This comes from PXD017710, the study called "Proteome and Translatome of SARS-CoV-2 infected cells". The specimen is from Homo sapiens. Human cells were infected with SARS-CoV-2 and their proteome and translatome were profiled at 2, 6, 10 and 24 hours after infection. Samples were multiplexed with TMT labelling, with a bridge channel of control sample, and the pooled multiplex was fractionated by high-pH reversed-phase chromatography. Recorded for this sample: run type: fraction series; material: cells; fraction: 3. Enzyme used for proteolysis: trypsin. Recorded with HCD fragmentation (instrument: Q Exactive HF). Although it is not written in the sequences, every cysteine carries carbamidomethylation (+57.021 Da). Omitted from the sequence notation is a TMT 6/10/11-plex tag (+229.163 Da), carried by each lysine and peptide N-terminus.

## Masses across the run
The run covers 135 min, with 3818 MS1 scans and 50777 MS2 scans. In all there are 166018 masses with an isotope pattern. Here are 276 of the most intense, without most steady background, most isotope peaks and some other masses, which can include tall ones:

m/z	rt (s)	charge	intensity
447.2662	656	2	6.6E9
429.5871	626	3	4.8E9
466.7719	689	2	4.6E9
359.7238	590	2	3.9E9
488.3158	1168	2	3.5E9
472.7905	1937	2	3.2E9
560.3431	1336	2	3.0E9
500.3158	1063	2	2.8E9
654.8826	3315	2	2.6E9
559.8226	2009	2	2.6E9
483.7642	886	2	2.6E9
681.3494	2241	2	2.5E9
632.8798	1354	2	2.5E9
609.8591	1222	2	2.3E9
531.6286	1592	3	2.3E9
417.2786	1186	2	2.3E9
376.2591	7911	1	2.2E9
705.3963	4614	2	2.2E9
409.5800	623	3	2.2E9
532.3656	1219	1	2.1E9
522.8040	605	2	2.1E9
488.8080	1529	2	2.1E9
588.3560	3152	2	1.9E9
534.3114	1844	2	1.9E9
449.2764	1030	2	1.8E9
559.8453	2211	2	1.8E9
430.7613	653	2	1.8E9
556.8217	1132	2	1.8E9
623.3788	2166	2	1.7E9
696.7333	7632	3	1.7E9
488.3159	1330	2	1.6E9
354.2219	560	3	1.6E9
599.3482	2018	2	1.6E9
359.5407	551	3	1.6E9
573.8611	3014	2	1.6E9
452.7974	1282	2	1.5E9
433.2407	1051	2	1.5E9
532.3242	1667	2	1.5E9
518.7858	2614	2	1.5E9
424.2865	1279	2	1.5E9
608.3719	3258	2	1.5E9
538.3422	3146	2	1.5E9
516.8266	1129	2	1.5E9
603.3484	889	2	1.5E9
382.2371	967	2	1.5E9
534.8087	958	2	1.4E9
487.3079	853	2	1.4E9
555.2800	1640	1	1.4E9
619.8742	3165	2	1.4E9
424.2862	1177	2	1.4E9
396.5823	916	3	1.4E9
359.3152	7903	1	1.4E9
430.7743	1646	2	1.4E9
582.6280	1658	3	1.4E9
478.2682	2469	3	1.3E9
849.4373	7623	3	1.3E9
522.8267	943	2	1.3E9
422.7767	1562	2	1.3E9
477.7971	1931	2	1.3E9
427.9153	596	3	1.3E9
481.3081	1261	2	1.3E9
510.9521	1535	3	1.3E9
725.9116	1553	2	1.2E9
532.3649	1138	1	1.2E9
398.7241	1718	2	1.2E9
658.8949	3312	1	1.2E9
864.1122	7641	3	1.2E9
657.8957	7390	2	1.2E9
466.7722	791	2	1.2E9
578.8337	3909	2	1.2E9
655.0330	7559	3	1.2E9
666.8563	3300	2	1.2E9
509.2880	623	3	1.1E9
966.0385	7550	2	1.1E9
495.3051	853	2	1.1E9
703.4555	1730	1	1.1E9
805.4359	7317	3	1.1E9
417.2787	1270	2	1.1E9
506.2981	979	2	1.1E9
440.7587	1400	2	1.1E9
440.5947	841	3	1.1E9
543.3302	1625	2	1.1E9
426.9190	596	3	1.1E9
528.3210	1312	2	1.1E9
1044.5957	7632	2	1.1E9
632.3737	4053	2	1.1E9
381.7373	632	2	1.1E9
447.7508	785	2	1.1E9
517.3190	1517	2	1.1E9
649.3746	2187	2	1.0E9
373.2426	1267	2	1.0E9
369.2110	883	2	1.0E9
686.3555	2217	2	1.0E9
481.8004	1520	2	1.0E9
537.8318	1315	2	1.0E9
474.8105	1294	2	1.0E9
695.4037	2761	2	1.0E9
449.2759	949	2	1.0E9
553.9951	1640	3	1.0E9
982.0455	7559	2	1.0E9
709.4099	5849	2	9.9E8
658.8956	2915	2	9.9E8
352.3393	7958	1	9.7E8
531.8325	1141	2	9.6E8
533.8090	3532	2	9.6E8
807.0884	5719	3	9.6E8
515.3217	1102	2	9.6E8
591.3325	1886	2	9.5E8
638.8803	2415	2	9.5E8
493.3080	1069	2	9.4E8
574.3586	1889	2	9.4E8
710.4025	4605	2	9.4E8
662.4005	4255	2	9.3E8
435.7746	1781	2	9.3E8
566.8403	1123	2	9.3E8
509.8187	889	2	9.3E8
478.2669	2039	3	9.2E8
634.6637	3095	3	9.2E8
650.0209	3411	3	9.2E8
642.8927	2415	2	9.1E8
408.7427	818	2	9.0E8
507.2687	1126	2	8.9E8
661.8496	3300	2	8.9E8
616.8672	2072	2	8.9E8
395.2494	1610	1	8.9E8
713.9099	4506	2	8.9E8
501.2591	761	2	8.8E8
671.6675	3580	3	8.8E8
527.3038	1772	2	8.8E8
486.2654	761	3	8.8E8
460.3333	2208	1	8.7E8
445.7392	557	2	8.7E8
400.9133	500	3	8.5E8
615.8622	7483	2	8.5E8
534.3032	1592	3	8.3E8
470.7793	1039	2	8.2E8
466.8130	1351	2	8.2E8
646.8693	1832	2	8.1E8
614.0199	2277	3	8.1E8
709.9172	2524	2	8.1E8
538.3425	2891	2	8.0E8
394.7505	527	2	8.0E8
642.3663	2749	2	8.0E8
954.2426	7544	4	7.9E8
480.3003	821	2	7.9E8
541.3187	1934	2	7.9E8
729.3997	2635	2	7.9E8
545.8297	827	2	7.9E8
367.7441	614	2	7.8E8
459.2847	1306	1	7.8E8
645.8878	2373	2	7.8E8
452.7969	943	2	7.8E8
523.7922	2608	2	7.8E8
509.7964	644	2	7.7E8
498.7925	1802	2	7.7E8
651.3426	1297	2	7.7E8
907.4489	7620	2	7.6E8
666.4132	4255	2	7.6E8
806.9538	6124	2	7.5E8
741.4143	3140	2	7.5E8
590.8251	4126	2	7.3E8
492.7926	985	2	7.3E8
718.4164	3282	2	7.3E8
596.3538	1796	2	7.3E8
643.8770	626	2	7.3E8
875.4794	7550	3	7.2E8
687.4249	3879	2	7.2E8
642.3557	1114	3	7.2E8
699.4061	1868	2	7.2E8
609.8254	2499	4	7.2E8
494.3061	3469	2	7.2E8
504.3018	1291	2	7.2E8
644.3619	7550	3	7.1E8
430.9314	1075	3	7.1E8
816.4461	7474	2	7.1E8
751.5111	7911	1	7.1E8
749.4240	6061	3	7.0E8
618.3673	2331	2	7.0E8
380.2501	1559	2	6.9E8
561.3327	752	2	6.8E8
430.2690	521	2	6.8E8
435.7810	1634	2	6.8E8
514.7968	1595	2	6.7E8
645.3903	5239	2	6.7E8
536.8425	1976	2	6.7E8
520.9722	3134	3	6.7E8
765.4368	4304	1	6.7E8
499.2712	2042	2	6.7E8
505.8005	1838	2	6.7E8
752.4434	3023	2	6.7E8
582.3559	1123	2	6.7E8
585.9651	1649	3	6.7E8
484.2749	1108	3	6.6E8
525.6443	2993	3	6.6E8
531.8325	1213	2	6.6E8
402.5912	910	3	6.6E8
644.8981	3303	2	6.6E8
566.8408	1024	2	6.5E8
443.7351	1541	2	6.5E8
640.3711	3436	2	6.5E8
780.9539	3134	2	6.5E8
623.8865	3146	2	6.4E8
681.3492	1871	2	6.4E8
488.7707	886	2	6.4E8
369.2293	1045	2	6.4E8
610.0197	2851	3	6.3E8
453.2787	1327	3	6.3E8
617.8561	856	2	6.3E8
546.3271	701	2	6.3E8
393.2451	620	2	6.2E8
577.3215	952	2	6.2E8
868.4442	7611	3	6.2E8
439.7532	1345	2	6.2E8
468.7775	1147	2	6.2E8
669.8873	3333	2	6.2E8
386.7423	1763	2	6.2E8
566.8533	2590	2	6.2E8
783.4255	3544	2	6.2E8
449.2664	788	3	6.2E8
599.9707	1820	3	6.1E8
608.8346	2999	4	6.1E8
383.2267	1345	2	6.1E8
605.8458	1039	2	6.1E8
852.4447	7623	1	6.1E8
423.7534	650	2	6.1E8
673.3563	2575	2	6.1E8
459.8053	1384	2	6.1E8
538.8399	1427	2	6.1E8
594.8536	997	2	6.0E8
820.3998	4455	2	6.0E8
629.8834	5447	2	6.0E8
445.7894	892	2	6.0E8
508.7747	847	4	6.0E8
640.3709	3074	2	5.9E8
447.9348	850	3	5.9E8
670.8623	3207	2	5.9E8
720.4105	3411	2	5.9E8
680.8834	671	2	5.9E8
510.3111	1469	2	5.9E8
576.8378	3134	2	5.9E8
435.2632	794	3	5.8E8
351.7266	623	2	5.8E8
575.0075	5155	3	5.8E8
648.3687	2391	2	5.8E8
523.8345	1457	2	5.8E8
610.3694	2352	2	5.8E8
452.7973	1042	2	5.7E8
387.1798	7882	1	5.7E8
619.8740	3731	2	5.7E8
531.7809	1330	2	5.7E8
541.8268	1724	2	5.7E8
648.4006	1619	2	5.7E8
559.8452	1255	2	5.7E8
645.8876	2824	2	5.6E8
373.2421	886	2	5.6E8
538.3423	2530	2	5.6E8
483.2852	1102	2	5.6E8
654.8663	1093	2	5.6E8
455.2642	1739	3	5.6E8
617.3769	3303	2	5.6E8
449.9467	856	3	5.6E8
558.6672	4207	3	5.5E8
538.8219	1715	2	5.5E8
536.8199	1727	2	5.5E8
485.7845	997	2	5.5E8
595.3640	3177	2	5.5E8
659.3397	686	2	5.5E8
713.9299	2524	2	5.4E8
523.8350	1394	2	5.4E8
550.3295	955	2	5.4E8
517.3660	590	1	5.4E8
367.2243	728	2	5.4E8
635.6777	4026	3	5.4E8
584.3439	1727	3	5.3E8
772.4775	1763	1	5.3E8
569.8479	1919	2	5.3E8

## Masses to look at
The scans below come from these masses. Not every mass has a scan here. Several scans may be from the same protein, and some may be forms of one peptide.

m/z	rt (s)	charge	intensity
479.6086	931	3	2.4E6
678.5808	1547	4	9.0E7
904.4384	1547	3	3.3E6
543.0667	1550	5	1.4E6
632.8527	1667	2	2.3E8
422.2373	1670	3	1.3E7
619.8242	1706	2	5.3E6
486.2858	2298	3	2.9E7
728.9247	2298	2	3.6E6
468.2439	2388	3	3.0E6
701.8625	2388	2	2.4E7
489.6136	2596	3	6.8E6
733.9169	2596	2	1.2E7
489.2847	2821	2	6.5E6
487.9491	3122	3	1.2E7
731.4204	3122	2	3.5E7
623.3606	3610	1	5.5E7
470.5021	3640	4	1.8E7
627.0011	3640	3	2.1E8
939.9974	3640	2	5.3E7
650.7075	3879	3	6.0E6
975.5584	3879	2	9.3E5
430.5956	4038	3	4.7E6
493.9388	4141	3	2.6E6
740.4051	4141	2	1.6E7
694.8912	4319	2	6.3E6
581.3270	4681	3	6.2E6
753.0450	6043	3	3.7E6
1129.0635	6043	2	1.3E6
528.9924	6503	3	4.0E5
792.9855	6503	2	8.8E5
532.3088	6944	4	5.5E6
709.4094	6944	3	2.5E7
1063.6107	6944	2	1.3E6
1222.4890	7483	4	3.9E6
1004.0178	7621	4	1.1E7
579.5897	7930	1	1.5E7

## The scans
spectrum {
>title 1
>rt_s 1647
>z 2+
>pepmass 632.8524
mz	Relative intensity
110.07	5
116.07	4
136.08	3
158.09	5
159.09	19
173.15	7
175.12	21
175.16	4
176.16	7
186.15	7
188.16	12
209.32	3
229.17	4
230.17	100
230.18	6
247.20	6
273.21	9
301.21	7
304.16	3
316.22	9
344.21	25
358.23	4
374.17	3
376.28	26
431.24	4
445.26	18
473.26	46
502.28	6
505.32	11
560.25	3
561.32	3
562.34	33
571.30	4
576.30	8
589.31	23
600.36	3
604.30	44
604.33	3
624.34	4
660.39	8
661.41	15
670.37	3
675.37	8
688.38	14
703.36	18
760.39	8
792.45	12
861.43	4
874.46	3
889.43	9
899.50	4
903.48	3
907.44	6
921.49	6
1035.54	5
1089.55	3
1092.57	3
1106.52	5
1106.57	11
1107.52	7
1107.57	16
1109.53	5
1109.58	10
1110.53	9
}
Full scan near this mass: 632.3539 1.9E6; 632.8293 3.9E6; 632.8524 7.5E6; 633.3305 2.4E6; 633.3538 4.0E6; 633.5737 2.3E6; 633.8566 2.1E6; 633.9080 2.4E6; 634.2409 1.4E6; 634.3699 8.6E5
Annotation: 376.28 = y1 +K; 505.32 = y2 +E; 562.34 = y3 +G; 661.41 = y4 +V; 792.45 = y5 +M; 921.49 = y6 +E; 344.21 = b1 +N; 473.26 = b2 +E; 604.30 = b3 +M; 703.36 = b4 +V; 760.39 = b5 +G; 889.43 = b6 +E; 903.48 = y6-18; 316.22 = a1; 445.26 = a2; 576.30 = a3; 675.37 = a4; 861.43 = a6; 624.34 = prec-17^2; 230.17 = cleaved tag
Top hit: NEMVGEK
Confidence: 99%
Looks chimeric with: GGSASVWSER, charge 2, m/z 632.83; its peaks: 175.12 = y1; 304.16 = y2; 431.24 = b3; 502.28 = b4; 589.31 = b5; 688.38 = b6; 874.46 = b7

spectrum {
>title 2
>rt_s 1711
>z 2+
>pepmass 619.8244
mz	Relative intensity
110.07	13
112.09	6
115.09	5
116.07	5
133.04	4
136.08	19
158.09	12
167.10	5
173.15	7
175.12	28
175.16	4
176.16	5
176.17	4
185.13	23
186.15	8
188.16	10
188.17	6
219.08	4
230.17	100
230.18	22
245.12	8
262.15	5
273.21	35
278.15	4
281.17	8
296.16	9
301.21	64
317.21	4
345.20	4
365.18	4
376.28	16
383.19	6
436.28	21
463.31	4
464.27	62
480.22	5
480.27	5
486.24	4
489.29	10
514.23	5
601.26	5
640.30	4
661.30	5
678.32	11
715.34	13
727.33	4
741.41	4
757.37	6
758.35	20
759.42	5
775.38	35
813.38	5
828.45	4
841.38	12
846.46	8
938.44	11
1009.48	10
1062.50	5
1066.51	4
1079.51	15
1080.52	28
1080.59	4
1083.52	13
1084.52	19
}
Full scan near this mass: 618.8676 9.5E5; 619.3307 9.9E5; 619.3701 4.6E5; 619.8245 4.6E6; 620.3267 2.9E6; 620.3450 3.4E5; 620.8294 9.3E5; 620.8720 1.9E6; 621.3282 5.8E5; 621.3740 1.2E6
Annotation: 175.12 = y1 +R; 262.15 = y2 +S; 480.22 = y4 +SM; 678.32 = y6 +PT; 775.38 = y7 +P; 938.44 = y8 +Y; 301.21 = b1 +A; 464.27 = b2 +Y; 759.42 = b5 +PPT; 846.46 = b6 +S; 158.09 = y1-17; 245.12 = y2-17; 661.30 = y6-17; 757.37 = y7-18; 758.35 = y7-17; 741.41 = b5-18; 828.45 = b6-18; 273.21 = a1; 436.28 = a2; 219.08 = int SM; 278.15 = int PPT-18; 296.16 = int PPT; 383.19 = int PPTS; 514.23 = int PPTSM; 601.26 = int PPTSMS; 112.09 = imm(R-17); 136.08 = imm(Y); 230.17 = cleaved tag
Top hit: AYPPTSMSR
Confidence: 99%

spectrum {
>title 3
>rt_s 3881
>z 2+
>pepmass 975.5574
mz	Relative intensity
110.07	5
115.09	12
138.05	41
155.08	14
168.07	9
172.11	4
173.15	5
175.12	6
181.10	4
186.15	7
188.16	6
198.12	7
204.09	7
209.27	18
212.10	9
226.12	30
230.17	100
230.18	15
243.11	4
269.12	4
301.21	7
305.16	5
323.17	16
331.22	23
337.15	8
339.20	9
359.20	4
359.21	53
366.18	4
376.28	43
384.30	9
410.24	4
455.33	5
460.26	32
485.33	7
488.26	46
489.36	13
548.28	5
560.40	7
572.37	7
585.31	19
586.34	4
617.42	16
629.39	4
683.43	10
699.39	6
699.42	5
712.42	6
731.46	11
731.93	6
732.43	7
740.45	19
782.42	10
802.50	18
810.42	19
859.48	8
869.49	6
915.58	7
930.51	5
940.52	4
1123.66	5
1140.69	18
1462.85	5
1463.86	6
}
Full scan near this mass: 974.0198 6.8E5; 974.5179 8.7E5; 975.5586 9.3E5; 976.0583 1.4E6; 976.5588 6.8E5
Annotation: 376.28 = y1 +K; 489.36 = y2 +L; 560.40 = y3 +A; 617.42 = y4 +G; 731.46 = y5 +N; 802.50 = y6 +A; 915.58 = y7 +L; 1140.69 = y9 +PQ; 1462.85 = y12 +PPQ; 731.93 = y12^2; 359.21 = b1 +E; 488.26 = b2 +E; 585.31 = b3 +P; 810.42 = b5 +PQ; 1123.66 = y9-17; 331.22 = a1; 460.26 = a2; 782.42 = a5; 198.12 = int PQ-28; 226.12 = int PQ; 243.11 = int ANG; 323.17 = int PPQ; 339.20 = int PQL; 410.24 = int PQLA; 548.28 = int PPQPQ; 230.17 = cleaved tag; 732.43 = y12^2+i; 1463.86 = y12+i
Top hit: EEPPQPQLANGALK
Confidence: 99%

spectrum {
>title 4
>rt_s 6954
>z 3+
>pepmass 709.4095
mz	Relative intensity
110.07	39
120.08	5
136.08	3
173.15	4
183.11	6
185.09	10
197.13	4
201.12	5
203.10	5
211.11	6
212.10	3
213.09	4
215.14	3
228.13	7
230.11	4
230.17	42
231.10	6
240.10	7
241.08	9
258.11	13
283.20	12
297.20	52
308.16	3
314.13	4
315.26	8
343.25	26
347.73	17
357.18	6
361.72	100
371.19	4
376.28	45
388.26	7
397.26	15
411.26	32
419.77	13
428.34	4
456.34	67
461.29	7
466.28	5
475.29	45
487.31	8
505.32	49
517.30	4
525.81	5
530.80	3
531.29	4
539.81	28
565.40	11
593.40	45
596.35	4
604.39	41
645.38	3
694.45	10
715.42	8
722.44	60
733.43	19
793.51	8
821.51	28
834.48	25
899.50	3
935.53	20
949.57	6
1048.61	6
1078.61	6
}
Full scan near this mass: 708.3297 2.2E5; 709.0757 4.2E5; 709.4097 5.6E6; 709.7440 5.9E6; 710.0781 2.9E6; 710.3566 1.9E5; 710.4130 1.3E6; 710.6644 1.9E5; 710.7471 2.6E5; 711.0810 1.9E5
Annotation: 376.28 = y1 +K; 505.32 = y2 +E; 604.39 = y3 +V; 733.43 = y4 +E; 834.48 = y5 +T; 935.53 = y6 +T; 1048.61 = y7 +L; 343.25 = b1 +L; 456.34 = b2 +L; 593.40 = b3 +H; 297.20 = b3^2; 722.44 = b4 +E; 361.72 = b4^2; 821.51 = b5 +V; 411.26 = b5^2; 949.57 = b6 +Q; 475.29 = b6^2; 1078.61 = b7 +E; 539.81 = b7^2; 596.35 = b8^2 +L; 487.31 = y2-18; 715.42 = y4-18; 466.28 = b6-18^2; 530.80 = b7-18^2; 531.29 = b7-17^2; 315.26 = a1; 428.34 = a2; 565.40 = a3; 694.45 = a4; 793.51 = a5; 185.09 = int TT-18; 197.13 = int LT-18; 203.10 = int TT; 213.09 = int TE-18; 215.14 = int LT; 228.13 = int VQ; 230.11 = int QE-28; 231.10 = int TE; 240.10 = int QE-18; 258.11 = int QE; 357.18 = int EVQ; 371.19 = int QEL; 110.07 = imm(H); 230.17 = cleaved tag
Top hit: LLHEVQELTTEVEK
Confidence: 99%

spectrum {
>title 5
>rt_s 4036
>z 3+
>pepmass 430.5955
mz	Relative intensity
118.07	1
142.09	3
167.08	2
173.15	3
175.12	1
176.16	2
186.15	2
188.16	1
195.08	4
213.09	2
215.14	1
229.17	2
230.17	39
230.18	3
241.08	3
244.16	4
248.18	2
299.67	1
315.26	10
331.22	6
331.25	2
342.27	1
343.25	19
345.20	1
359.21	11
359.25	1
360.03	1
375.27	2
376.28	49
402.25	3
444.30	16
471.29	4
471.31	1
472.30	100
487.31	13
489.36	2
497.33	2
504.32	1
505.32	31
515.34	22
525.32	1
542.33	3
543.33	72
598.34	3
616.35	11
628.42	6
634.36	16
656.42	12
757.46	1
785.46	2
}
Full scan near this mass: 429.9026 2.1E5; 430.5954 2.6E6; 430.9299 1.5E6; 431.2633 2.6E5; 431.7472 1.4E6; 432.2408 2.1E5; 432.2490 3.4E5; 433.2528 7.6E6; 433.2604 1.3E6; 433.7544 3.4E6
Annotation: 376.28 = y1 +K; 505.32 = y2 +E; 634.36 = y3 +E; 343.25 = b1 +L; 472.30 = b2 +E; 543.33 = b3 +A; 656.42 = b4 +L; 785.46 = b5 +E; 359.25 = y1-17; 487.31 = y2-18; 244.16 = y2-18^2; 616.35 = y3-18; 525.32 = b3-18; 315.26 = a1; 444.30 = a2; 515.34 = a3; 628.42 = a4; 757.46 = a5; 230.17 = cleaved tag
Top hit: LEALEEK
Confidence: 95%

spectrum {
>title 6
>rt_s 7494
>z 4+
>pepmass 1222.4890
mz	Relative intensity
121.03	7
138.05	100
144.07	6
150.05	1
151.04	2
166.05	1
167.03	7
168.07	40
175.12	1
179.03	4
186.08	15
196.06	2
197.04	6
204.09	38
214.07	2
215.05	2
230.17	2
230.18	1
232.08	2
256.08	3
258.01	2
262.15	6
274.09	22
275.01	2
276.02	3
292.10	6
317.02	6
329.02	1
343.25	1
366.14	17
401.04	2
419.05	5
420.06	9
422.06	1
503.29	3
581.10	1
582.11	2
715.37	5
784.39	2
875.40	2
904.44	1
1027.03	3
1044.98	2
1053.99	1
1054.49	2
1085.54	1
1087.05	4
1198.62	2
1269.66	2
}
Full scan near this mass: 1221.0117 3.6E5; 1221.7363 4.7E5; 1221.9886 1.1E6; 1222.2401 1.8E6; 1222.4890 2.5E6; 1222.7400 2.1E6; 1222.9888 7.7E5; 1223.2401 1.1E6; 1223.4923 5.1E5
Annotation: none made
Top hit: unidentified

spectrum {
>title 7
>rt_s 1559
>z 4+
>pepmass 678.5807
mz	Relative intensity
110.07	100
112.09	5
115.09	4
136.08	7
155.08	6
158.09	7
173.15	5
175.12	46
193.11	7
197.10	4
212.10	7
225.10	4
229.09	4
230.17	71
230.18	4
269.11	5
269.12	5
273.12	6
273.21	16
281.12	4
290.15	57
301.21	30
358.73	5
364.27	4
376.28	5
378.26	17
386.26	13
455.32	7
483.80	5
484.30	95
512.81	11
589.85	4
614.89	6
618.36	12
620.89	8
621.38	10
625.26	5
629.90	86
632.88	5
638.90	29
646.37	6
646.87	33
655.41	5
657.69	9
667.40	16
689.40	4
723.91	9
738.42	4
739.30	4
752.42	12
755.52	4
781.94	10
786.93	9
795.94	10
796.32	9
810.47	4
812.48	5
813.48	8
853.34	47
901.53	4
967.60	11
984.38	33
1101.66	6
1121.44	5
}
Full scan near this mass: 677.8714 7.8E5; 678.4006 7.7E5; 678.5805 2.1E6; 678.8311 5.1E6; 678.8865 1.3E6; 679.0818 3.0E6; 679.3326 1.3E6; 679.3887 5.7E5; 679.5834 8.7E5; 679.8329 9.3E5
Annotation: 175.12 = y1 +R; 290.15 = y2 +D; 625.26 = y5 +YGD; 739.30 = y6 +N; 796.32 = y7 +G; 853.34 = y8 +G; 984.38 = y9 +M; 1121.44 = y10 +H; 301.21 = b1 +A; 755.52 = b3 +PK; 378.26 = b3^2; 967.60 = b5 +PD; 484.30 = b5^2; 512.81 = b6^2 +G; 589.85 = b8^2 +PG; 618.36 = b9^2 +G; 646.87 = b10^2 +G; 723.91 = b12^2 +PG; 752.42 = b13^2 +G; 795.94 = b14^2 +S; 158.09 = y1-17; 273.12 = y2-17; 786.93 = b14-18^2; 273.21 = a1; 155.08 = int GP; 197.10 = int SH-28; 212.10 = int GPG; 225.10 = int SH; 229.09 = int GGN; 269.11 = int HM; 269.12 = int GPGG; 455.32 = int PK; 667.40 = int PKPD; 110.07 = imm(H); 112.09 = imm(R-17); 136.08 = imm(Y); 230.17 = cleaved tag
Top hit: APKPDGPGGGPGGSHMGGNYGDDR
Confidence: 99%

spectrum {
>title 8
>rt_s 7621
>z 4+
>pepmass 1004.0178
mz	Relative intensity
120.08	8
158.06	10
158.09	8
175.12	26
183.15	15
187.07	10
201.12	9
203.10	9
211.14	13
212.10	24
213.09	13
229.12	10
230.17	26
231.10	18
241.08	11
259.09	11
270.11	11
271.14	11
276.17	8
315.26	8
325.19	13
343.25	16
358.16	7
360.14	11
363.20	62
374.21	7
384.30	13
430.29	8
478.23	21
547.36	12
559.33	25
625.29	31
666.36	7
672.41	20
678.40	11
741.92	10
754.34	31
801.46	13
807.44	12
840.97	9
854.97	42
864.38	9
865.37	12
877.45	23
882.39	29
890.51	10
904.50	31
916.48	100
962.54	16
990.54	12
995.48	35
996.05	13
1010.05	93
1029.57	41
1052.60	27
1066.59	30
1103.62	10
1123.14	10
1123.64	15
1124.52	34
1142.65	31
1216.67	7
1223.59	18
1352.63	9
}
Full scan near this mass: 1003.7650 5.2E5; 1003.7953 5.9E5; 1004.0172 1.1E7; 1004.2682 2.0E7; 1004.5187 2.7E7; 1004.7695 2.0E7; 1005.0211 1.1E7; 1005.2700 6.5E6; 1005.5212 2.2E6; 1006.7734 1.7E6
Annotation: 175.12 = y1 +R; 276.17 = y2 +T; 363.20 = y3 +S; 478.23 = y4 +D; 625.29 = y5 +F; 754.34 = y6 +E; 882.39 = y7 +Q; 995.48 = y8 +L; 1124.52 = y9 +E; 1223.59 = y10 +V; 1352.63 = y11 +E; 343.25 = b1 +L; 430.29 = b2 +S; 559.33 = b3 +E; 672.41 = b4 +L; 801.46 = b5 +E; 916.48 = b6 +D; 1029.57 = b7 +L; 1142.65 = b8 +L; 741.92 = b11^2 +PSR; 854.97 = b13^2 +PE; 904.50 = b14^2 +V; 1010.05 = b16^2 +PN; 1066.59 = b17^2 +I; 1123.14 = b18^2 +I; 158.09 = y1-17; 864.38 = y7-18; 865.37 = y7-17; 315.26 = a1; 183.15 = int LP-28; 187.07 = int GE; 201.12 = int DL-28; 203.10 = int ET-28; 211.14 = int LP; 212.10 = int PN; 213.09 = int ET-18; 229.12 = int DL; 231.10 = int ET; 241.08 = int EE-18; 259.09 = int EE; 325.19 = int PNI; 358.16 = int LED; 360.14 = int ETE; 666.36 = int PSRPEV; 120.08 = imm(F); 230.17 = cleaved tag; 1123.64 = b18^2+i
Top hit: LSELEDLLPSRPEVPNIIGETEEVELQEFDSTR
Confidence: 99%

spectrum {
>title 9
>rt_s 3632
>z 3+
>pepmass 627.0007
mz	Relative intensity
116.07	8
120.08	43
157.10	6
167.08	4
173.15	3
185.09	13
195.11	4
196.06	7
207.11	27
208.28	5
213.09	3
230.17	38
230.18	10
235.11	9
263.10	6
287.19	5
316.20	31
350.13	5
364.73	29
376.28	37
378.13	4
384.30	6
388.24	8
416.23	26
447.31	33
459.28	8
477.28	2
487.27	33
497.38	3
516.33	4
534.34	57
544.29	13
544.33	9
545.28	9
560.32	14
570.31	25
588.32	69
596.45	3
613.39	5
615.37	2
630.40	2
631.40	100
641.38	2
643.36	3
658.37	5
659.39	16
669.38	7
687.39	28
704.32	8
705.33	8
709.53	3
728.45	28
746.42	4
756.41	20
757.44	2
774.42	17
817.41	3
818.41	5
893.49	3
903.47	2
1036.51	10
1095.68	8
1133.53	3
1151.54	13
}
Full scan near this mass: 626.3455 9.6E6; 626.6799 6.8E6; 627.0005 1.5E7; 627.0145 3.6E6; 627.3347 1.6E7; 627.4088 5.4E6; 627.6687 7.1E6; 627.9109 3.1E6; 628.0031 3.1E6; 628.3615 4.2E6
Annotation: 376.28 = y1 +K; 447.31 = y2 +A; 534.34 = y3 +S; 631.40 = y4 +P; 316.20 = y4^2; 728.45 = y5 +P; 364.73 = y5^2; 287.19 = b1 +G; 416.23 = b2 +E; 487.27 = b3 +A; 588.32 = b4 +T; 687.39 = b5 +V; 774.42 = b6 +S; 1036.51 = b8 +FD; 1151.54 = b9 +D; 516.33 = y3-18; 613.39 = y4-18; 570.31 = b4-18; 669.38 = b5-18; 756.41 = b6-18; 903.47 = b7-18; 1133.53 = b9-18; 388.24 = a2; 459.28 = a3; 560.32 = a4; 659.39 = a5; 746.42 = a6; 157.10 = int PS-28; 167.08 = int PS-18; 185.09 = int PS; 195.11 = int PP; 207.11 = int SF-28; 213.09 = int DP; 235.11 = int SF; 263.10 = int FD; 350.13 = int SFD; 378.13 = int FDD; 120.08 = imm(F); 230.17 = cleaved tag
Top hit: GEATVSFDDPPSAK
Confidence: 99%

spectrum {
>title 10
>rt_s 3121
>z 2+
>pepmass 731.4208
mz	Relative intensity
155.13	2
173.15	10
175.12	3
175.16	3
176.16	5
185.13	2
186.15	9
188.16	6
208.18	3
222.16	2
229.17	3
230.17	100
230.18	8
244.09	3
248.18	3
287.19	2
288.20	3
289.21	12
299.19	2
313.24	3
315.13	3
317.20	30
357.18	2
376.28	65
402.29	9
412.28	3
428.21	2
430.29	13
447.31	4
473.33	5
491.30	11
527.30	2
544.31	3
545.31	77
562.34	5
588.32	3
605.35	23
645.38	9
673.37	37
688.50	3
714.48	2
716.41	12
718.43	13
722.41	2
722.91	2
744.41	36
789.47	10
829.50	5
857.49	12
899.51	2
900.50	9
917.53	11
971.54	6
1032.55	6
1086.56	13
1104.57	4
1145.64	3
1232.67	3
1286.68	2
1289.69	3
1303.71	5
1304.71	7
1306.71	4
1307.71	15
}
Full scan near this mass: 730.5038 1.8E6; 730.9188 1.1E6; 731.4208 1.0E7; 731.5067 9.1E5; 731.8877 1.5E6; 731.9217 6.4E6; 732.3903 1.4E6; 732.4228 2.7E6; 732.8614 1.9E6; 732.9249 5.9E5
Annotation: 376.28 = y1 +K; 491.30 = y2 +D; 605.35 = y3 +N; 718.43 = y4 +I; 789.47 = y5 +A; 917.53 = y6 +Q; 1032.55 = y7 +D; 1145.64 = y8 +L; 317.20 = b1 +S; 430.29 = b2 +L; 545.31 = b3 +D; 673.37 = b4 +Q; 744.41 = b5 +A; 857.49 = b6 +I; 971.54 = b7 +N; 1086.56 = b8 +D; 588.32 = y3-17; 899.51 = y6-18; 900.50 = y6-17; 412.28 = b2-18; 527.30 = b3-18; 289.21 = a1; 402.29 = a2; 645.38 = a4; 716.41 = a5; 829.50 = a6; 722.41 = prec-18^2; 722.91 = prec-17^2; 185.13 = int AI; 244.09 = int DQ; 315.13 = int DQA; 357.18 = int LDQ; 428.21 = int LDQA; 230.17 = cleaved tag
Top hit: SLDQAINDK
Confidence: 99%

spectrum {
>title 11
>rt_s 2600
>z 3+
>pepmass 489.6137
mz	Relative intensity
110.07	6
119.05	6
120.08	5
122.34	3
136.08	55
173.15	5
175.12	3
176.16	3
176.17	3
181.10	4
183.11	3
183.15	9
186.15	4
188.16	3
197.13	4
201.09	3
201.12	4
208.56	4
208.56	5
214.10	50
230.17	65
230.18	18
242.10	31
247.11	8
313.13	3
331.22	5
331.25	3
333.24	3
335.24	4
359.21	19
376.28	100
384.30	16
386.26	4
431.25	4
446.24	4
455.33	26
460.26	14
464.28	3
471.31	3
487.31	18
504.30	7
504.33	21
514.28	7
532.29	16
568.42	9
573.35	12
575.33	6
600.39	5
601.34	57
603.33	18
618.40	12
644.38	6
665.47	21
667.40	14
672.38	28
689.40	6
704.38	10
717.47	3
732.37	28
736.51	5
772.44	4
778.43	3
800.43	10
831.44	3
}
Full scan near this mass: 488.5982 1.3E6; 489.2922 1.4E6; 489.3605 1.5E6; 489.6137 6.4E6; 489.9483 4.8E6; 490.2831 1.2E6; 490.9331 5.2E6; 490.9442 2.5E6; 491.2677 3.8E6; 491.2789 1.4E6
Annotation: 376.28 = y1 +K; 504.33 = y2 +Q; 667.40 = y3 +Y; 359.21 = b1 +E; 601.34 = b3 +EL; 672.38 = b4 +A; 800.43 = b5 +Q; 487.31 = y2-17; 778.43 = y4-17; 331.22 = a1; 460.26 = a2; 573.35 = a3; 644.38 = a4; 772.44 = a5; 136.08 = imm(Y); 230.17 = cleaved tag
Top hit: EELAQYQK
Confidence: 98%

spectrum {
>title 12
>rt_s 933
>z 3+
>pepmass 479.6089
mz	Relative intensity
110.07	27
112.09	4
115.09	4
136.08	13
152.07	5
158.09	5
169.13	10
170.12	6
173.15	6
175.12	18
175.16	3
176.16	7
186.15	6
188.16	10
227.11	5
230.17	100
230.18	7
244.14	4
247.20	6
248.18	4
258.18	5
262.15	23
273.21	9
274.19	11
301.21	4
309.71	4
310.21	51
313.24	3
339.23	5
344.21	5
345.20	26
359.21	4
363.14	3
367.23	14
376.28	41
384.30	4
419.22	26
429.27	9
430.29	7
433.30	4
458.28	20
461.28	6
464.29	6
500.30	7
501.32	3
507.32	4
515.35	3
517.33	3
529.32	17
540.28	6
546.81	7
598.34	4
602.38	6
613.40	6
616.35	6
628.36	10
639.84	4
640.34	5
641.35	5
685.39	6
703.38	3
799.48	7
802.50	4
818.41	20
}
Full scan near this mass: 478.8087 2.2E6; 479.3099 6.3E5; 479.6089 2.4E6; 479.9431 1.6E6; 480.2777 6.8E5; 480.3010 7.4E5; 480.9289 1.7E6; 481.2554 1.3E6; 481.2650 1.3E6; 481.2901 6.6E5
Annotation: 376.28 = y1 +K; 310.21 = y3^2 +SR; 546.81 = y8^2; 345.20 = b1 +D; 458.28 = b2 +L; 529.32 = b3 +A; 616.35 = b4 +S; 703.38 = b5 +S; 818.41 = b6 +D; 515.35 = y2-17; 258.18 = y2-17^2; 602.38 = y3-17; 598.34 = b4-18; 430.29 = a2; 501.32 = a3; 112.09 = imm(R-17); 230.17 = cleaved tag
Top hit: DLASSDSRK
Confidence: 99%

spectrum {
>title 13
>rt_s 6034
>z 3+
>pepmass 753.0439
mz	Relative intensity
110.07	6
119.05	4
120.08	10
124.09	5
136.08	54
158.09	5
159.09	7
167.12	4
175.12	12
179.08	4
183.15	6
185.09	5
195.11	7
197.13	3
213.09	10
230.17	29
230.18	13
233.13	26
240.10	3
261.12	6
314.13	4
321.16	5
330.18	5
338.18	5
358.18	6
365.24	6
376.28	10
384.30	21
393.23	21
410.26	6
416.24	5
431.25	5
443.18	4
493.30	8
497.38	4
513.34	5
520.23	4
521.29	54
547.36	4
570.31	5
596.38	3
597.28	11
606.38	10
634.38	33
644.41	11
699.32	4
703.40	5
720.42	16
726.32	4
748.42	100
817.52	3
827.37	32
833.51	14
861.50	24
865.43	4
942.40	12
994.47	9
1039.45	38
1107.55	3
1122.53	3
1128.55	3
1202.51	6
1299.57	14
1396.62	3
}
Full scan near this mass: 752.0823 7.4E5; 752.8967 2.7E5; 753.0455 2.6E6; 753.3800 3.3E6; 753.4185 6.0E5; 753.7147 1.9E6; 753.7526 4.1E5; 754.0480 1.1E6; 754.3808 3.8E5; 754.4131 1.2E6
Annotation: 175.12 = y1 +R; 338.18 = y2 +Y; 597.28 = y4 +CV; 726.32 = y5 +E; 827.37 = y6 +T; 942.40 = y7 +D; 1039.45 = y8 +P; 520.23 = y8^2; 1202.51 = y9 +Y; 1299.57 = y10 +P; 1396.62 = y11 +P; 393.23 = b1 +Y; 521.29 = b2 +Q; 634.38 = b3 +L; 748.42 = b4 +N; 861.50 = b5 +L; 158.09 = y1-17; 321.16 = y2-17; 365.24 = a1; 493.30 = a2; 606.38 = a3; 720.42 = a4; 833.51 = a5; 167.12 = int PP-28; 185.09 = int PD-28; 195.11 = int PP; 213.09 = int PD; 233.13 = int PY-28; 261.12 = int PY; 314.13 = int PDT; 358.18 = int PPY; 443.18 = int PDTE; 136.08 = imm(Y); 230.17 = cleaved tag
Top hit: YQLNLPPYPDTECVYR
Confidence: 99%

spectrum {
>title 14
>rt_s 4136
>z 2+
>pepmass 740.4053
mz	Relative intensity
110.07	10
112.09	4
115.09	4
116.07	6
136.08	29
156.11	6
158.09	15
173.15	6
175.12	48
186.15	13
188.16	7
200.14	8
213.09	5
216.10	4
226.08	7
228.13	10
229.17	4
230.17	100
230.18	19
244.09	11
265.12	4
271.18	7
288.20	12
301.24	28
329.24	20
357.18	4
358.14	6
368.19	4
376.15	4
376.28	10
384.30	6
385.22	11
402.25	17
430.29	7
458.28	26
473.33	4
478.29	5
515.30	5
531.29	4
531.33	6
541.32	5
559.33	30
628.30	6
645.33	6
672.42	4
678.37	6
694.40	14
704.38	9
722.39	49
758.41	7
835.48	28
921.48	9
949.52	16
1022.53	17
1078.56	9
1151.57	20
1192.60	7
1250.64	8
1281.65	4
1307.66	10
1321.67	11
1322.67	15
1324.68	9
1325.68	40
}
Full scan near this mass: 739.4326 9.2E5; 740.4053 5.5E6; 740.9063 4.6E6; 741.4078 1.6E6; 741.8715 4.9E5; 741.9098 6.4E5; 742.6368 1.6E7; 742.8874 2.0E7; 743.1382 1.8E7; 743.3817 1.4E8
Annotation: 175.12 = y1 +R; 288.20 = y2 +L; 402.25 = y3 +N; 531.29 = y4 +E; 645.33 = y5 +N; 758.41 = y6 +L; 921.48 = y7 +Y; 1022.53 = y8 +T; 1151.57 = y9 +E; 329.24 = b1 +V; 458.28 = b2 +E; 559.33 = b3 +T; 722.39 = b4 +Y; 835.48 = b5 +L; 949.52 = b6 +N; 1078.56 = b7 +E; 1192.60 = b8 +N; 158.09 = y1-17; 271.18 = y2-17; 385.22 = y3-17; 628.30 = y5-17; 541.32 = b3-18; 704.38 = b4-18; 301.24 = a1; 430.29 = a2; 531.33 = a3; 694.40 = a4; 200.14 = int LN-28; 216.10 = int NE-28; 226.08 = int NE-18; 228.13 = int LN; 244.09 = int NE; 265.12 = int TY; 357.18 = int LNE; 358.14 = int NEN; 112.09 = imm(R-17); 136.08 = imm(Y); 230.17 = cleaved tag
Top hit: VETYLNENLR
Confidence: 99%

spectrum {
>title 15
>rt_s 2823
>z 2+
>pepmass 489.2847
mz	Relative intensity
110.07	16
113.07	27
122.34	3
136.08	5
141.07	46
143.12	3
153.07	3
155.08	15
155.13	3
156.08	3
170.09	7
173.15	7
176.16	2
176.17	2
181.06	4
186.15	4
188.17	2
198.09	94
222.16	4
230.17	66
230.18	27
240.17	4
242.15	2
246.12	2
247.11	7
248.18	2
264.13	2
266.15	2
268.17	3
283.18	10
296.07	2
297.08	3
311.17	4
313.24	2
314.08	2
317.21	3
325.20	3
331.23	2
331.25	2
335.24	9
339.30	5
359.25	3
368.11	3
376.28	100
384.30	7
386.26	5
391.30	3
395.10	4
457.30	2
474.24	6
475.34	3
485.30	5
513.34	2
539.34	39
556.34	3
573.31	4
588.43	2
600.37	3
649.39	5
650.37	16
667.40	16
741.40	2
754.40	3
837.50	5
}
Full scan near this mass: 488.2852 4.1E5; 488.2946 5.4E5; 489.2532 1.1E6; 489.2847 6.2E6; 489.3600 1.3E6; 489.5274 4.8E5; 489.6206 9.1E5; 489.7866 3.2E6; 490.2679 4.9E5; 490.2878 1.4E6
Annotation: none made
Top hit: not identified

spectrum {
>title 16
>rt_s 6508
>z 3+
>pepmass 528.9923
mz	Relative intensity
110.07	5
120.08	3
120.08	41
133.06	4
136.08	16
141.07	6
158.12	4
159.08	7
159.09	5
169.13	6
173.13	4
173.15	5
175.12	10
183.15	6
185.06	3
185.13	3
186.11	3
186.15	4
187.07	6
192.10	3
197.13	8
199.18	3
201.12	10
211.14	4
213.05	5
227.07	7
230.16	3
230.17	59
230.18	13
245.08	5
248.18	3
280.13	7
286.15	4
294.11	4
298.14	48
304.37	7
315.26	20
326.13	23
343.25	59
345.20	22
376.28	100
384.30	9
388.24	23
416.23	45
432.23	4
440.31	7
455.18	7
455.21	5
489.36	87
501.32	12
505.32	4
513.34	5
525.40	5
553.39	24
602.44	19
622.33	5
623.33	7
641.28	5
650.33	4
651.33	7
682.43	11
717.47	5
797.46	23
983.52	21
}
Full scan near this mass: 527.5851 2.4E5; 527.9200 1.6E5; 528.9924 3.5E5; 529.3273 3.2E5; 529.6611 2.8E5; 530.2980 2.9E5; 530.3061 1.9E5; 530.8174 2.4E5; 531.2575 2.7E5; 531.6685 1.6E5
Annotation: 376.28 = y1 +K; 489.36 = y2 +I; 602.44 = y3 +I; 717.47 = y4 +D; 343.25 = b1 +L; 440.31 = b2 +P; 553.39 = b3 +L; 682.43 = b4 +E; 797.46 = b5 +D; 983.52 = b7 +AD; 315.26 = a1; 525.40 = a3; 159.08 = int DA-28; 183.15 = int PL-28; 187.07 = int DA; 211.14 = int PL; 227.07 = int ED-18; 245.08 = int ED; 455.21 = int PLED; 641.28 = int PLEDAD; 230.17 = cleaved tag
Top hit: LPLEDADIIK
Confidence: 99%

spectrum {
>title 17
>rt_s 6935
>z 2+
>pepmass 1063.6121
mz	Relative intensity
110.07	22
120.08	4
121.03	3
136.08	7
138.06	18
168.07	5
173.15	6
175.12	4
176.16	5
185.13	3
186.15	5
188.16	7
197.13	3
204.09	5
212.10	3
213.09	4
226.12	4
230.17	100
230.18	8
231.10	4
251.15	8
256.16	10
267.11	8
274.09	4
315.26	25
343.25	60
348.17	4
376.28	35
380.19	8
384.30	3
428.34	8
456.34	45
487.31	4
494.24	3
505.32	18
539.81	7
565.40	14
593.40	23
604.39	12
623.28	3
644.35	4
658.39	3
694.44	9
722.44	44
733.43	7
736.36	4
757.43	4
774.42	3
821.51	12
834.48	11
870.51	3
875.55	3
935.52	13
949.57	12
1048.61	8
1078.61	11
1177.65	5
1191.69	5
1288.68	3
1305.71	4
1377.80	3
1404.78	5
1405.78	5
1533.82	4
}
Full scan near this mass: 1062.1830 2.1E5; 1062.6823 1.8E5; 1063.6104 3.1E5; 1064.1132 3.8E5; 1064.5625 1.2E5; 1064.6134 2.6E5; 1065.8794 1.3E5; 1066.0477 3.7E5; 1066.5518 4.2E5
The same neutral mass as scan 4, in a different charge state and at about the same time. Recurring here: that scan's b7^2, y1, y2, y3, y4, y5, y6 and y7.
Annotation: 376.28 = y1 +K; 505.32 = y2 +E; 604.39 = y3 +V; 733.43 = y4 +E; 834.48 = y5 +T; 935.52 = y6 +T; 1048.61 = y7 +L; 1177.65 = y8 +E; 1305.71 = y9 +Q; 1404.78 = y10 +V; 1533.82 = y11 +E; 343.25 = b1 +L; 456.34 = b2 +L; 593.40 = b3 +H; 722.44 = b4 +E; 821.51 = b5 +V; 949.57 = b6 +Q; 1078.61 = b7 +E; 539.81 = b7^2; 1191.69 = b8 +L; 487.31 = y2-18; 1288.68 = y9-17; 644.35 = y9-18^2; 315.26 = a1; 428.34 = a2; 565.40 = a3; 694.44 = a4; 213.09 = int TE-18; 231.10 = int TE; 251.15 = int LH; 267.11 = int HE; 380.19 = int LHE; 494.24 = int HEVQ; 110.07 = imm(H); 230.17 = cleaved tag; 1405.78 = y10+i
Top hit: LLHEVQELTTEVEK
Confidence: 99%

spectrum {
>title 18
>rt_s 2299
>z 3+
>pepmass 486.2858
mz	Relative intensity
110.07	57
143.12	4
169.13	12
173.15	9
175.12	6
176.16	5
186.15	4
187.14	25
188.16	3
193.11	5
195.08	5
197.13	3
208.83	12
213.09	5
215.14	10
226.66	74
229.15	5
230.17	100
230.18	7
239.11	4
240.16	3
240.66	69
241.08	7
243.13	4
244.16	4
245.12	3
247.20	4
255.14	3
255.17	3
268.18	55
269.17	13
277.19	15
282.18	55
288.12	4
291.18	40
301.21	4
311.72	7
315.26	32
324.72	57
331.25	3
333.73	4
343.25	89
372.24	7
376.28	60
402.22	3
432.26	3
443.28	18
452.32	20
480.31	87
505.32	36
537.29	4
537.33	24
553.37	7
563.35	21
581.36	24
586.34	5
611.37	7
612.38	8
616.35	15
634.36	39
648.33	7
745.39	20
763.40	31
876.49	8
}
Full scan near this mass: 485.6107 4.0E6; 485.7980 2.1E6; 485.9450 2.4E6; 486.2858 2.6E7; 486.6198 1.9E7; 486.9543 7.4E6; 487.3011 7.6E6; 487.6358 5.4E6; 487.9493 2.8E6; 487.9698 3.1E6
Annotation: 376.28 = y1 +K; 505.32 = y2 +E; 634.36 = y3 +E; 763.40 = y4 +E; 876.49 = y5 +L; 343.25 = b1 +L; 480.31 = b2 +H; 240.66 = b2^2; 581.36 = b3 +T; 291.18 = b3^2; 244.16 = y2-18^2; 616.35 = y3-18; 745.39 = y4-18; 563.35 = b3-18; 282.18 = b3-18^2; 315.26 = a1; 452.32 = a2; 553.37 = a3; 187.14 = int TL-28; 197.13 = int TL-18; 215.14 = int TL; 239.11 = int HT; 243.13 = int LE; 110.07 = imm(H); 230.17 = cleaved tag
Top hit: LHTLEEEK
Confidence: 99%

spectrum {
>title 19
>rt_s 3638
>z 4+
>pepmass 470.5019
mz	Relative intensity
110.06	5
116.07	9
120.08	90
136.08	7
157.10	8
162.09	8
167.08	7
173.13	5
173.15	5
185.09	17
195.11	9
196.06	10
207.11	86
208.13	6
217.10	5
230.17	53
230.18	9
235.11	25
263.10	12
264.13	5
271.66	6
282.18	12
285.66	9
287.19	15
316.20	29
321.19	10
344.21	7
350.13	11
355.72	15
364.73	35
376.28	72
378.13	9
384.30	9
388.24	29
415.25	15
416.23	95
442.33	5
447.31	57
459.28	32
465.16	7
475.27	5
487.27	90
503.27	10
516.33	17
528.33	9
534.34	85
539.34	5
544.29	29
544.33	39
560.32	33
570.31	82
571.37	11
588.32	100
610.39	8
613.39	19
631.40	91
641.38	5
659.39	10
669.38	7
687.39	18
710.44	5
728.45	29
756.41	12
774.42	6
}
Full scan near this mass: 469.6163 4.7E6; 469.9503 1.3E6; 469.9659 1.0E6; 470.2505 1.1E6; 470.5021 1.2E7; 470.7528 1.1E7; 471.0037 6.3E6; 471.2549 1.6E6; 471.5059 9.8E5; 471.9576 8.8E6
Same neutral mass as scan 9, in a different charge state and at about the same time. The peaks in common include that scan's b6, y1, y2, y3, y4, y4^2, y5 and y5^2.
Annotation: 376.28 = y1 +K; 447.31 = y2 +A; 534.34 = y3 +S; 631.40 = y4 +P; 316.20 = y4^2; 728.45 = y5 +P; 364.73 = y5^2; 287.19 = b1 +G; 416.23 = b2 +E; 487.27 = b3 +A; 588.32 = b4 +T; 687.39 = b5 +V; 774.42 = b6 +S; 516.33 = y3-18; 613.39 = y4-18; 710.44 = y5-18; 355.72 = y5-18^2; 570.31 = b4-18; 669.38 = b5-18; 756.41 = b6-18; 388.24 = a2; 459.28 = a3; 560.32 = a4; 659.39 = a5; 157.10 = int PS-28; 167.08 = int PS-18; 185.09 = int PS; 195.11 = int PP; 207.11 = int SF-28; 217.10 = int SF-18; 235.11 = int SF; 263.10 = int FD; 350.13 = int SFD; 378.13 = int FDD; 465.16 = int SFDD; 120.08 = imm(F); 230.17 = cleaved tag
Top hit: GEATVSFDDPPSAK
Confidence: 99%

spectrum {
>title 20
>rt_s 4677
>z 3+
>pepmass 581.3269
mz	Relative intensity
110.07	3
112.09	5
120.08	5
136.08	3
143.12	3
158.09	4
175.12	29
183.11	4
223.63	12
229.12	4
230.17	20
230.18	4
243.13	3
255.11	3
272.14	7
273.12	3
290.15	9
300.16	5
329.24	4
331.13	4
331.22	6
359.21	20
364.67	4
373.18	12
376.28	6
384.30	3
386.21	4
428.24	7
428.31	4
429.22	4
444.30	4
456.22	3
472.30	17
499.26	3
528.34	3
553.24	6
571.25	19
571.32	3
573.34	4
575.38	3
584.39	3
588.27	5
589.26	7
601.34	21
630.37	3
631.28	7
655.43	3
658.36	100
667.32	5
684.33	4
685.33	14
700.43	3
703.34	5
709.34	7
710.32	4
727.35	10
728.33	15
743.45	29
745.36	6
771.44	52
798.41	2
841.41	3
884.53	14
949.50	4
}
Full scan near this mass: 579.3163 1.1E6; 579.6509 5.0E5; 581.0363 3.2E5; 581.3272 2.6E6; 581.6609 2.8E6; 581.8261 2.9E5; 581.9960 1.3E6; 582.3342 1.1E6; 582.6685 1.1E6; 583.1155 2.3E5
Annotation: 175.12 = y1 +R; 290.15 = y2 +D; 223.63 = y3^2 +R; 745.36 = y6 +PSD; 373.18 = y6^2; 571.32 = y10^2; 359.21 = b1 +E; 472.30 = b2 +L; 601.34 = b3 +E; 658.36 = b4 +G; 771.44 = b5 +I; 884.53 = b6 +L; 158.09 = y1-17; 272.14 = y2-18; 273.12 = y2-17; 428.24 = y3-18; 429.22 = y3-17; 631.28 = y5-17; 727.35 = y6-18; 728.33 = y6-17; 364.67 = y6-17^2; 841.41 = y7-17; 331.22 = a1; 444.30 = a2; 573.34 = a3; 630.37 = a4; 743.45 = a5; 243.13 = int LE; 300.16 = int LEG; 456.22 = int PSDR; 571.25 = int PSDRD; 112.09 = imm(R-17); 230.17 = cleaved tag
Top hit: ELEGILLPSDRDR
Confidence: 99%

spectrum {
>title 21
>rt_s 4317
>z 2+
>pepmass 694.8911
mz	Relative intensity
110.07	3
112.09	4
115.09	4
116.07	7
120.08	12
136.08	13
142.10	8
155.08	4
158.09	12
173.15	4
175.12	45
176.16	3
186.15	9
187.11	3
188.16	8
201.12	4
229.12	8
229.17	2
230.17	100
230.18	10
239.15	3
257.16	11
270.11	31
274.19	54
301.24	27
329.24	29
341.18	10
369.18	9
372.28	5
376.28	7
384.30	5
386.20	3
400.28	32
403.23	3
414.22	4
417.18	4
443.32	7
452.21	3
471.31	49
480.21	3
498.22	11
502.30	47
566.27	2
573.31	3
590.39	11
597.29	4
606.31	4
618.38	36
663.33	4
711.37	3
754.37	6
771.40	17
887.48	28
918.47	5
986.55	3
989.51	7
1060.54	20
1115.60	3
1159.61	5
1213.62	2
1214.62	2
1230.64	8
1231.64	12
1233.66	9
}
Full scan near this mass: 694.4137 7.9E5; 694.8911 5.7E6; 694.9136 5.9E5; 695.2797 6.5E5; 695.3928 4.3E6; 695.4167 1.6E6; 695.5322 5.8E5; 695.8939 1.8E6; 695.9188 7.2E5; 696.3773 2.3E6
Annotation: 175.12 = y1 +R; 274.19 = y2 +V; 403.23 = y3 +E; 502.30 = y4 +V; 771.40 = y7 +PGD; 386.20 = y7^2; 918.47 = y8 +F; 989.51 = y9 +A; 1060.54 = y10 +A; 329.24 = b1 +V; 400.28 = b2 +A; 471.31 = b3 +A; 618.38 = b4 +F; 887.48 = b7 +PGD; 986.55 = b8 +V; 1115.60 = b9 +E; 158.09 = y1-17; 257.16 = y2-17; 754.37 = y7-17; 301.24 = a1; 372.28 = a2; 443.32 = a3; 590.39 = a4; 155.08 = int PG; 201.12 = int VE-28; 229.12 = int VE; 270.11 = int PGD; 369.18 = int PGDV; 417.18 = int FPGD; 498.22 = int PGDVE; 597.29 = int PGDVEV; 112.09 = imm(R-17); 120.08 = imm(F); 230.17 = cleaved tag
Top hit: VAAFPGDVEVR
Confidence: 99%

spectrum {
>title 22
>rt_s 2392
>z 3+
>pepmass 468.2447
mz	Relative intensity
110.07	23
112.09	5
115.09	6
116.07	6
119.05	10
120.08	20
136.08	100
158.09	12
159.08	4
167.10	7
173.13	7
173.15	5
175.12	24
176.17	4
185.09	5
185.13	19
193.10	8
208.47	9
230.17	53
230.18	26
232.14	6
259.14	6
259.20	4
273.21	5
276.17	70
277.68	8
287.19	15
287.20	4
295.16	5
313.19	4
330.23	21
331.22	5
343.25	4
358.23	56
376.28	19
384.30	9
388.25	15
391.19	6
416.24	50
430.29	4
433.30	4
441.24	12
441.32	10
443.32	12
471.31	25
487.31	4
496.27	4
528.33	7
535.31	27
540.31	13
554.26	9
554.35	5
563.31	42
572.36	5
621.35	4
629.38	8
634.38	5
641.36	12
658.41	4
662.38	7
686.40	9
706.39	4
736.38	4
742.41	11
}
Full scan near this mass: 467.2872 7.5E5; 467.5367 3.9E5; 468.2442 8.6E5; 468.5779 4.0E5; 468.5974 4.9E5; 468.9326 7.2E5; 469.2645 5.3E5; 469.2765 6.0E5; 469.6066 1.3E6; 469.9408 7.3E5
Annotation: 175.12 = y1 +R; 276.17 = y2 +T; 391.19 = y3 +D; 554.26 = y4 +Y; 287.19 = b1 +G; 358.23 = b2 +A; 471.31 = b3 +L; 572.36 = b4 +T; 629.38 = b5 +G; 686.40 = b6 +G; 158.09 = y1-17; 259.14 = y2-17; 554.35 = b4-18; 259.20 = a1; 330.23 = a2; 443.32 = a3; 658.41 = a6; 159.08 = int TG; 185.13 = int AL; 112.09 = imm(R-17); 136.08 = imm(Y); 230.17 = cleaved tag
Top hit: GALTGGYYDTR
Confidence: 99%

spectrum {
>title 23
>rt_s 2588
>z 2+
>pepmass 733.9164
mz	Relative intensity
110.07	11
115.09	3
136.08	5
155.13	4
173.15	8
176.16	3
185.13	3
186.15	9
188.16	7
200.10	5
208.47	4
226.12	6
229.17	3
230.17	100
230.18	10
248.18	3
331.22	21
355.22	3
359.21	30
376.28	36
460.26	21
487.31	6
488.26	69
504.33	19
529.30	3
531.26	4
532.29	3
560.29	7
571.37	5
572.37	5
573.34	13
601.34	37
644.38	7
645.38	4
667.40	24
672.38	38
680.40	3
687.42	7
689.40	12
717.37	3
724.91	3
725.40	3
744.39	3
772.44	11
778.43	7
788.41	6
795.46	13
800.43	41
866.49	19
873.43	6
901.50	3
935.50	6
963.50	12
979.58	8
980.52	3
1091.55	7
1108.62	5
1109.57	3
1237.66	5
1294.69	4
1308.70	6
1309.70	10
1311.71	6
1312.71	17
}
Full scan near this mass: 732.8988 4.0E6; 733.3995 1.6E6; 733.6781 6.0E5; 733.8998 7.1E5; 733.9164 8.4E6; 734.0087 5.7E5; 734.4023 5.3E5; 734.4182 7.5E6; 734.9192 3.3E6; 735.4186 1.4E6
The same neutral mass as scan 11, in a different charge state and at about the same time. Recurring here: scan 11's b1, b3, b4, b5, y1, y2 and y3.
Annotation: 376.28 = y1 +K; 504.33 = y2 +Q; 667.40 = y3 +Y; 795.46 = y4 +Q; 866.49 = y5 +A; 979.58 = y6 +L; 1108.62 = y7 +E; 359.21 = b1 +E; 488.26 = b2 +E; 601.34 = b3 +L; 672.38 = b4 +A; 800.43 = b5 +Q; 963.50 = b6 +Y; 1091.55 = b7 +Q; 487.31 = y2-17; 778.43 = y4-17; 331.22 = a1; 460.26 = a2; 573.34 = a3; 644.38 = a4; 772.44 = a5; 935.50 = a6; 724.91 = prec-18^2; 725.40 = prec-17^2; 185.13 = int LA; 200.10 = int AQ; 136.08 = imm(Y); 230.17 = cleaved tag
Top hit: EELAQYQK
Confidence: 99%

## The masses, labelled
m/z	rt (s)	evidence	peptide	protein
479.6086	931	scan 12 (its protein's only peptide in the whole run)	DLASSDSRK	ERCC5 (rests on one peptide)
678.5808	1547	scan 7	APKPDGPGGGPGGSHMGGNYGDDR	FUS
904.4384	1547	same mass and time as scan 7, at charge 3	APKPDGPGGGPGGSHMGGNYGDDR	FUS
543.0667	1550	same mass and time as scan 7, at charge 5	APKPDGPGGGPGGSHMGGNYGDDR	FUS
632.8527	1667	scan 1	NEMVGEK	HARS1
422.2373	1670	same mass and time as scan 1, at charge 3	NEMVGEK	HARS1
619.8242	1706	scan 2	AYPPTSMSR	NAXE
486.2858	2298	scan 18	LHTLEEEK	SMC3
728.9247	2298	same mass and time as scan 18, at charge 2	LHTLEEEK	SMC3
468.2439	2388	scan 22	GALTGGYYDTR	SMC3
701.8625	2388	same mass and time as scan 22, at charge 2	GALTGGYYDTR	SMC3
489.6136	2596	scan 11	EELAQYQK	SMC3
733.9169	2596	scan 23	EELAQYQK	SMC3
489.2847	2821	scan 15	no label	-
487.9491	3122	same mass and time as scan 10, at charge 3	SLDQAINDK	SMC3
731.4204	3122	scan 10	SLDQAINDK	SMC3
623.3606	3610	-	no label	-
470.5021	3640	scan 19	GEATVSFDDPPSAK	FUS (or a close relative)
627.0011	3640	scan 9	GEATVSFDDPPSAK	FUS (or a close relative)
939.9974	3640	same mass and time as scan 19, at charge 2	GEATVSFDDPPSAK	FUS (or a close relative)
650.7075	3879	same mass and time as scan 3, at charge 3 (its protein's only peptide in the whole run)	EEPPQPQLANGALK	RAB5IF (rests on one peptide)
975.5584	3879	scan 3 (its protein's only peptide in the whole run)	EEPPQPQLANGALK	RAB5IF (rests on one peptide)
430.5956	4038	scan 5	LEALEEK	HARS1 (or a close relative)
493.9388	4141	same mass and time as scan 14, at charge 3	VETYLNENLR	SMC3
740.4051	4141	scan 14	VETYLNENLR	SMC3
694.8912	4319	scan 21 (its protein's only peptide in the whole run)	VAAFPGDVEVR	XYLB (rests on one peptide)
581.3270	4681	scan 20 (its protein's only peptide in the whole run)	ELEGILLPSDRDR	OS9 (rests on one peptide)
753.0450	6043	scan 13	YQLNLPPYPDTECVYR	NAXE
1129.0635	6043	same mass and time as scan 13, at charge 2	YQLNLPPYPDTECVYR	NAXE
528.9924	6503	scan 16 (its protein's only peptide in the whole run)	LPLEDADIIK	ARHGEF17 (rests on one peptide)
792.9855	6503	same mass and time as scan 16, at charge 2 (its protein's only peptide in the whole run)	LPLEDADIIK	ARHGEF17 (rests on one peptide)
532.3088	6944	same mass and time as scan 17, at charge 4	LLHEVQELTTEVEK	DCTN2
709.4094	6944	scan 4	LLHEVQELTTEVEK	DCTN2
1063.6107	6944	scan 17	LLHEVQELTTEVEK	DCTN2
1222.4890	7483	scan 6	no label	-
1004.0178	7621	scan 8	LSELEDLLPSRPEVPNIIGETEEVELQEFDSTR	DNAJA2
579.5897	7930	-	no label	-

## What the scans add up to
- Scans 1 and 5: 2 peptides of Histidine--tRNA ligase, cytoplasmic (HARS1, P12081). These scans cover residues 251-257 and 397-403 of its 509 residues. 1 of the peptides could also come from a close relative.
- Scans 2 and 13: 2 peptides of NAD(P)H-hydrate epimerase (NAXE, Q8NCW5). These scans cover residues 98-106 and 271-286 of its 288 residues.
- Scans 7, 9 and 19: 2 peptides of RNA-binding protein FUS (FUS, P35637). These scans cover residues 335-348 and 449-472 of its 526 residues. 1 of the peptides could also come from a close relative.
- Scans 10, 11, 14, 18, 22 and 23: 5 peptides of Structural maintenance of chromosomes protein 3 (SMC3, Q9UQE7). These scans cover residues 200-215, 401-409, 662-672 and 828-837 of its 1217 residues.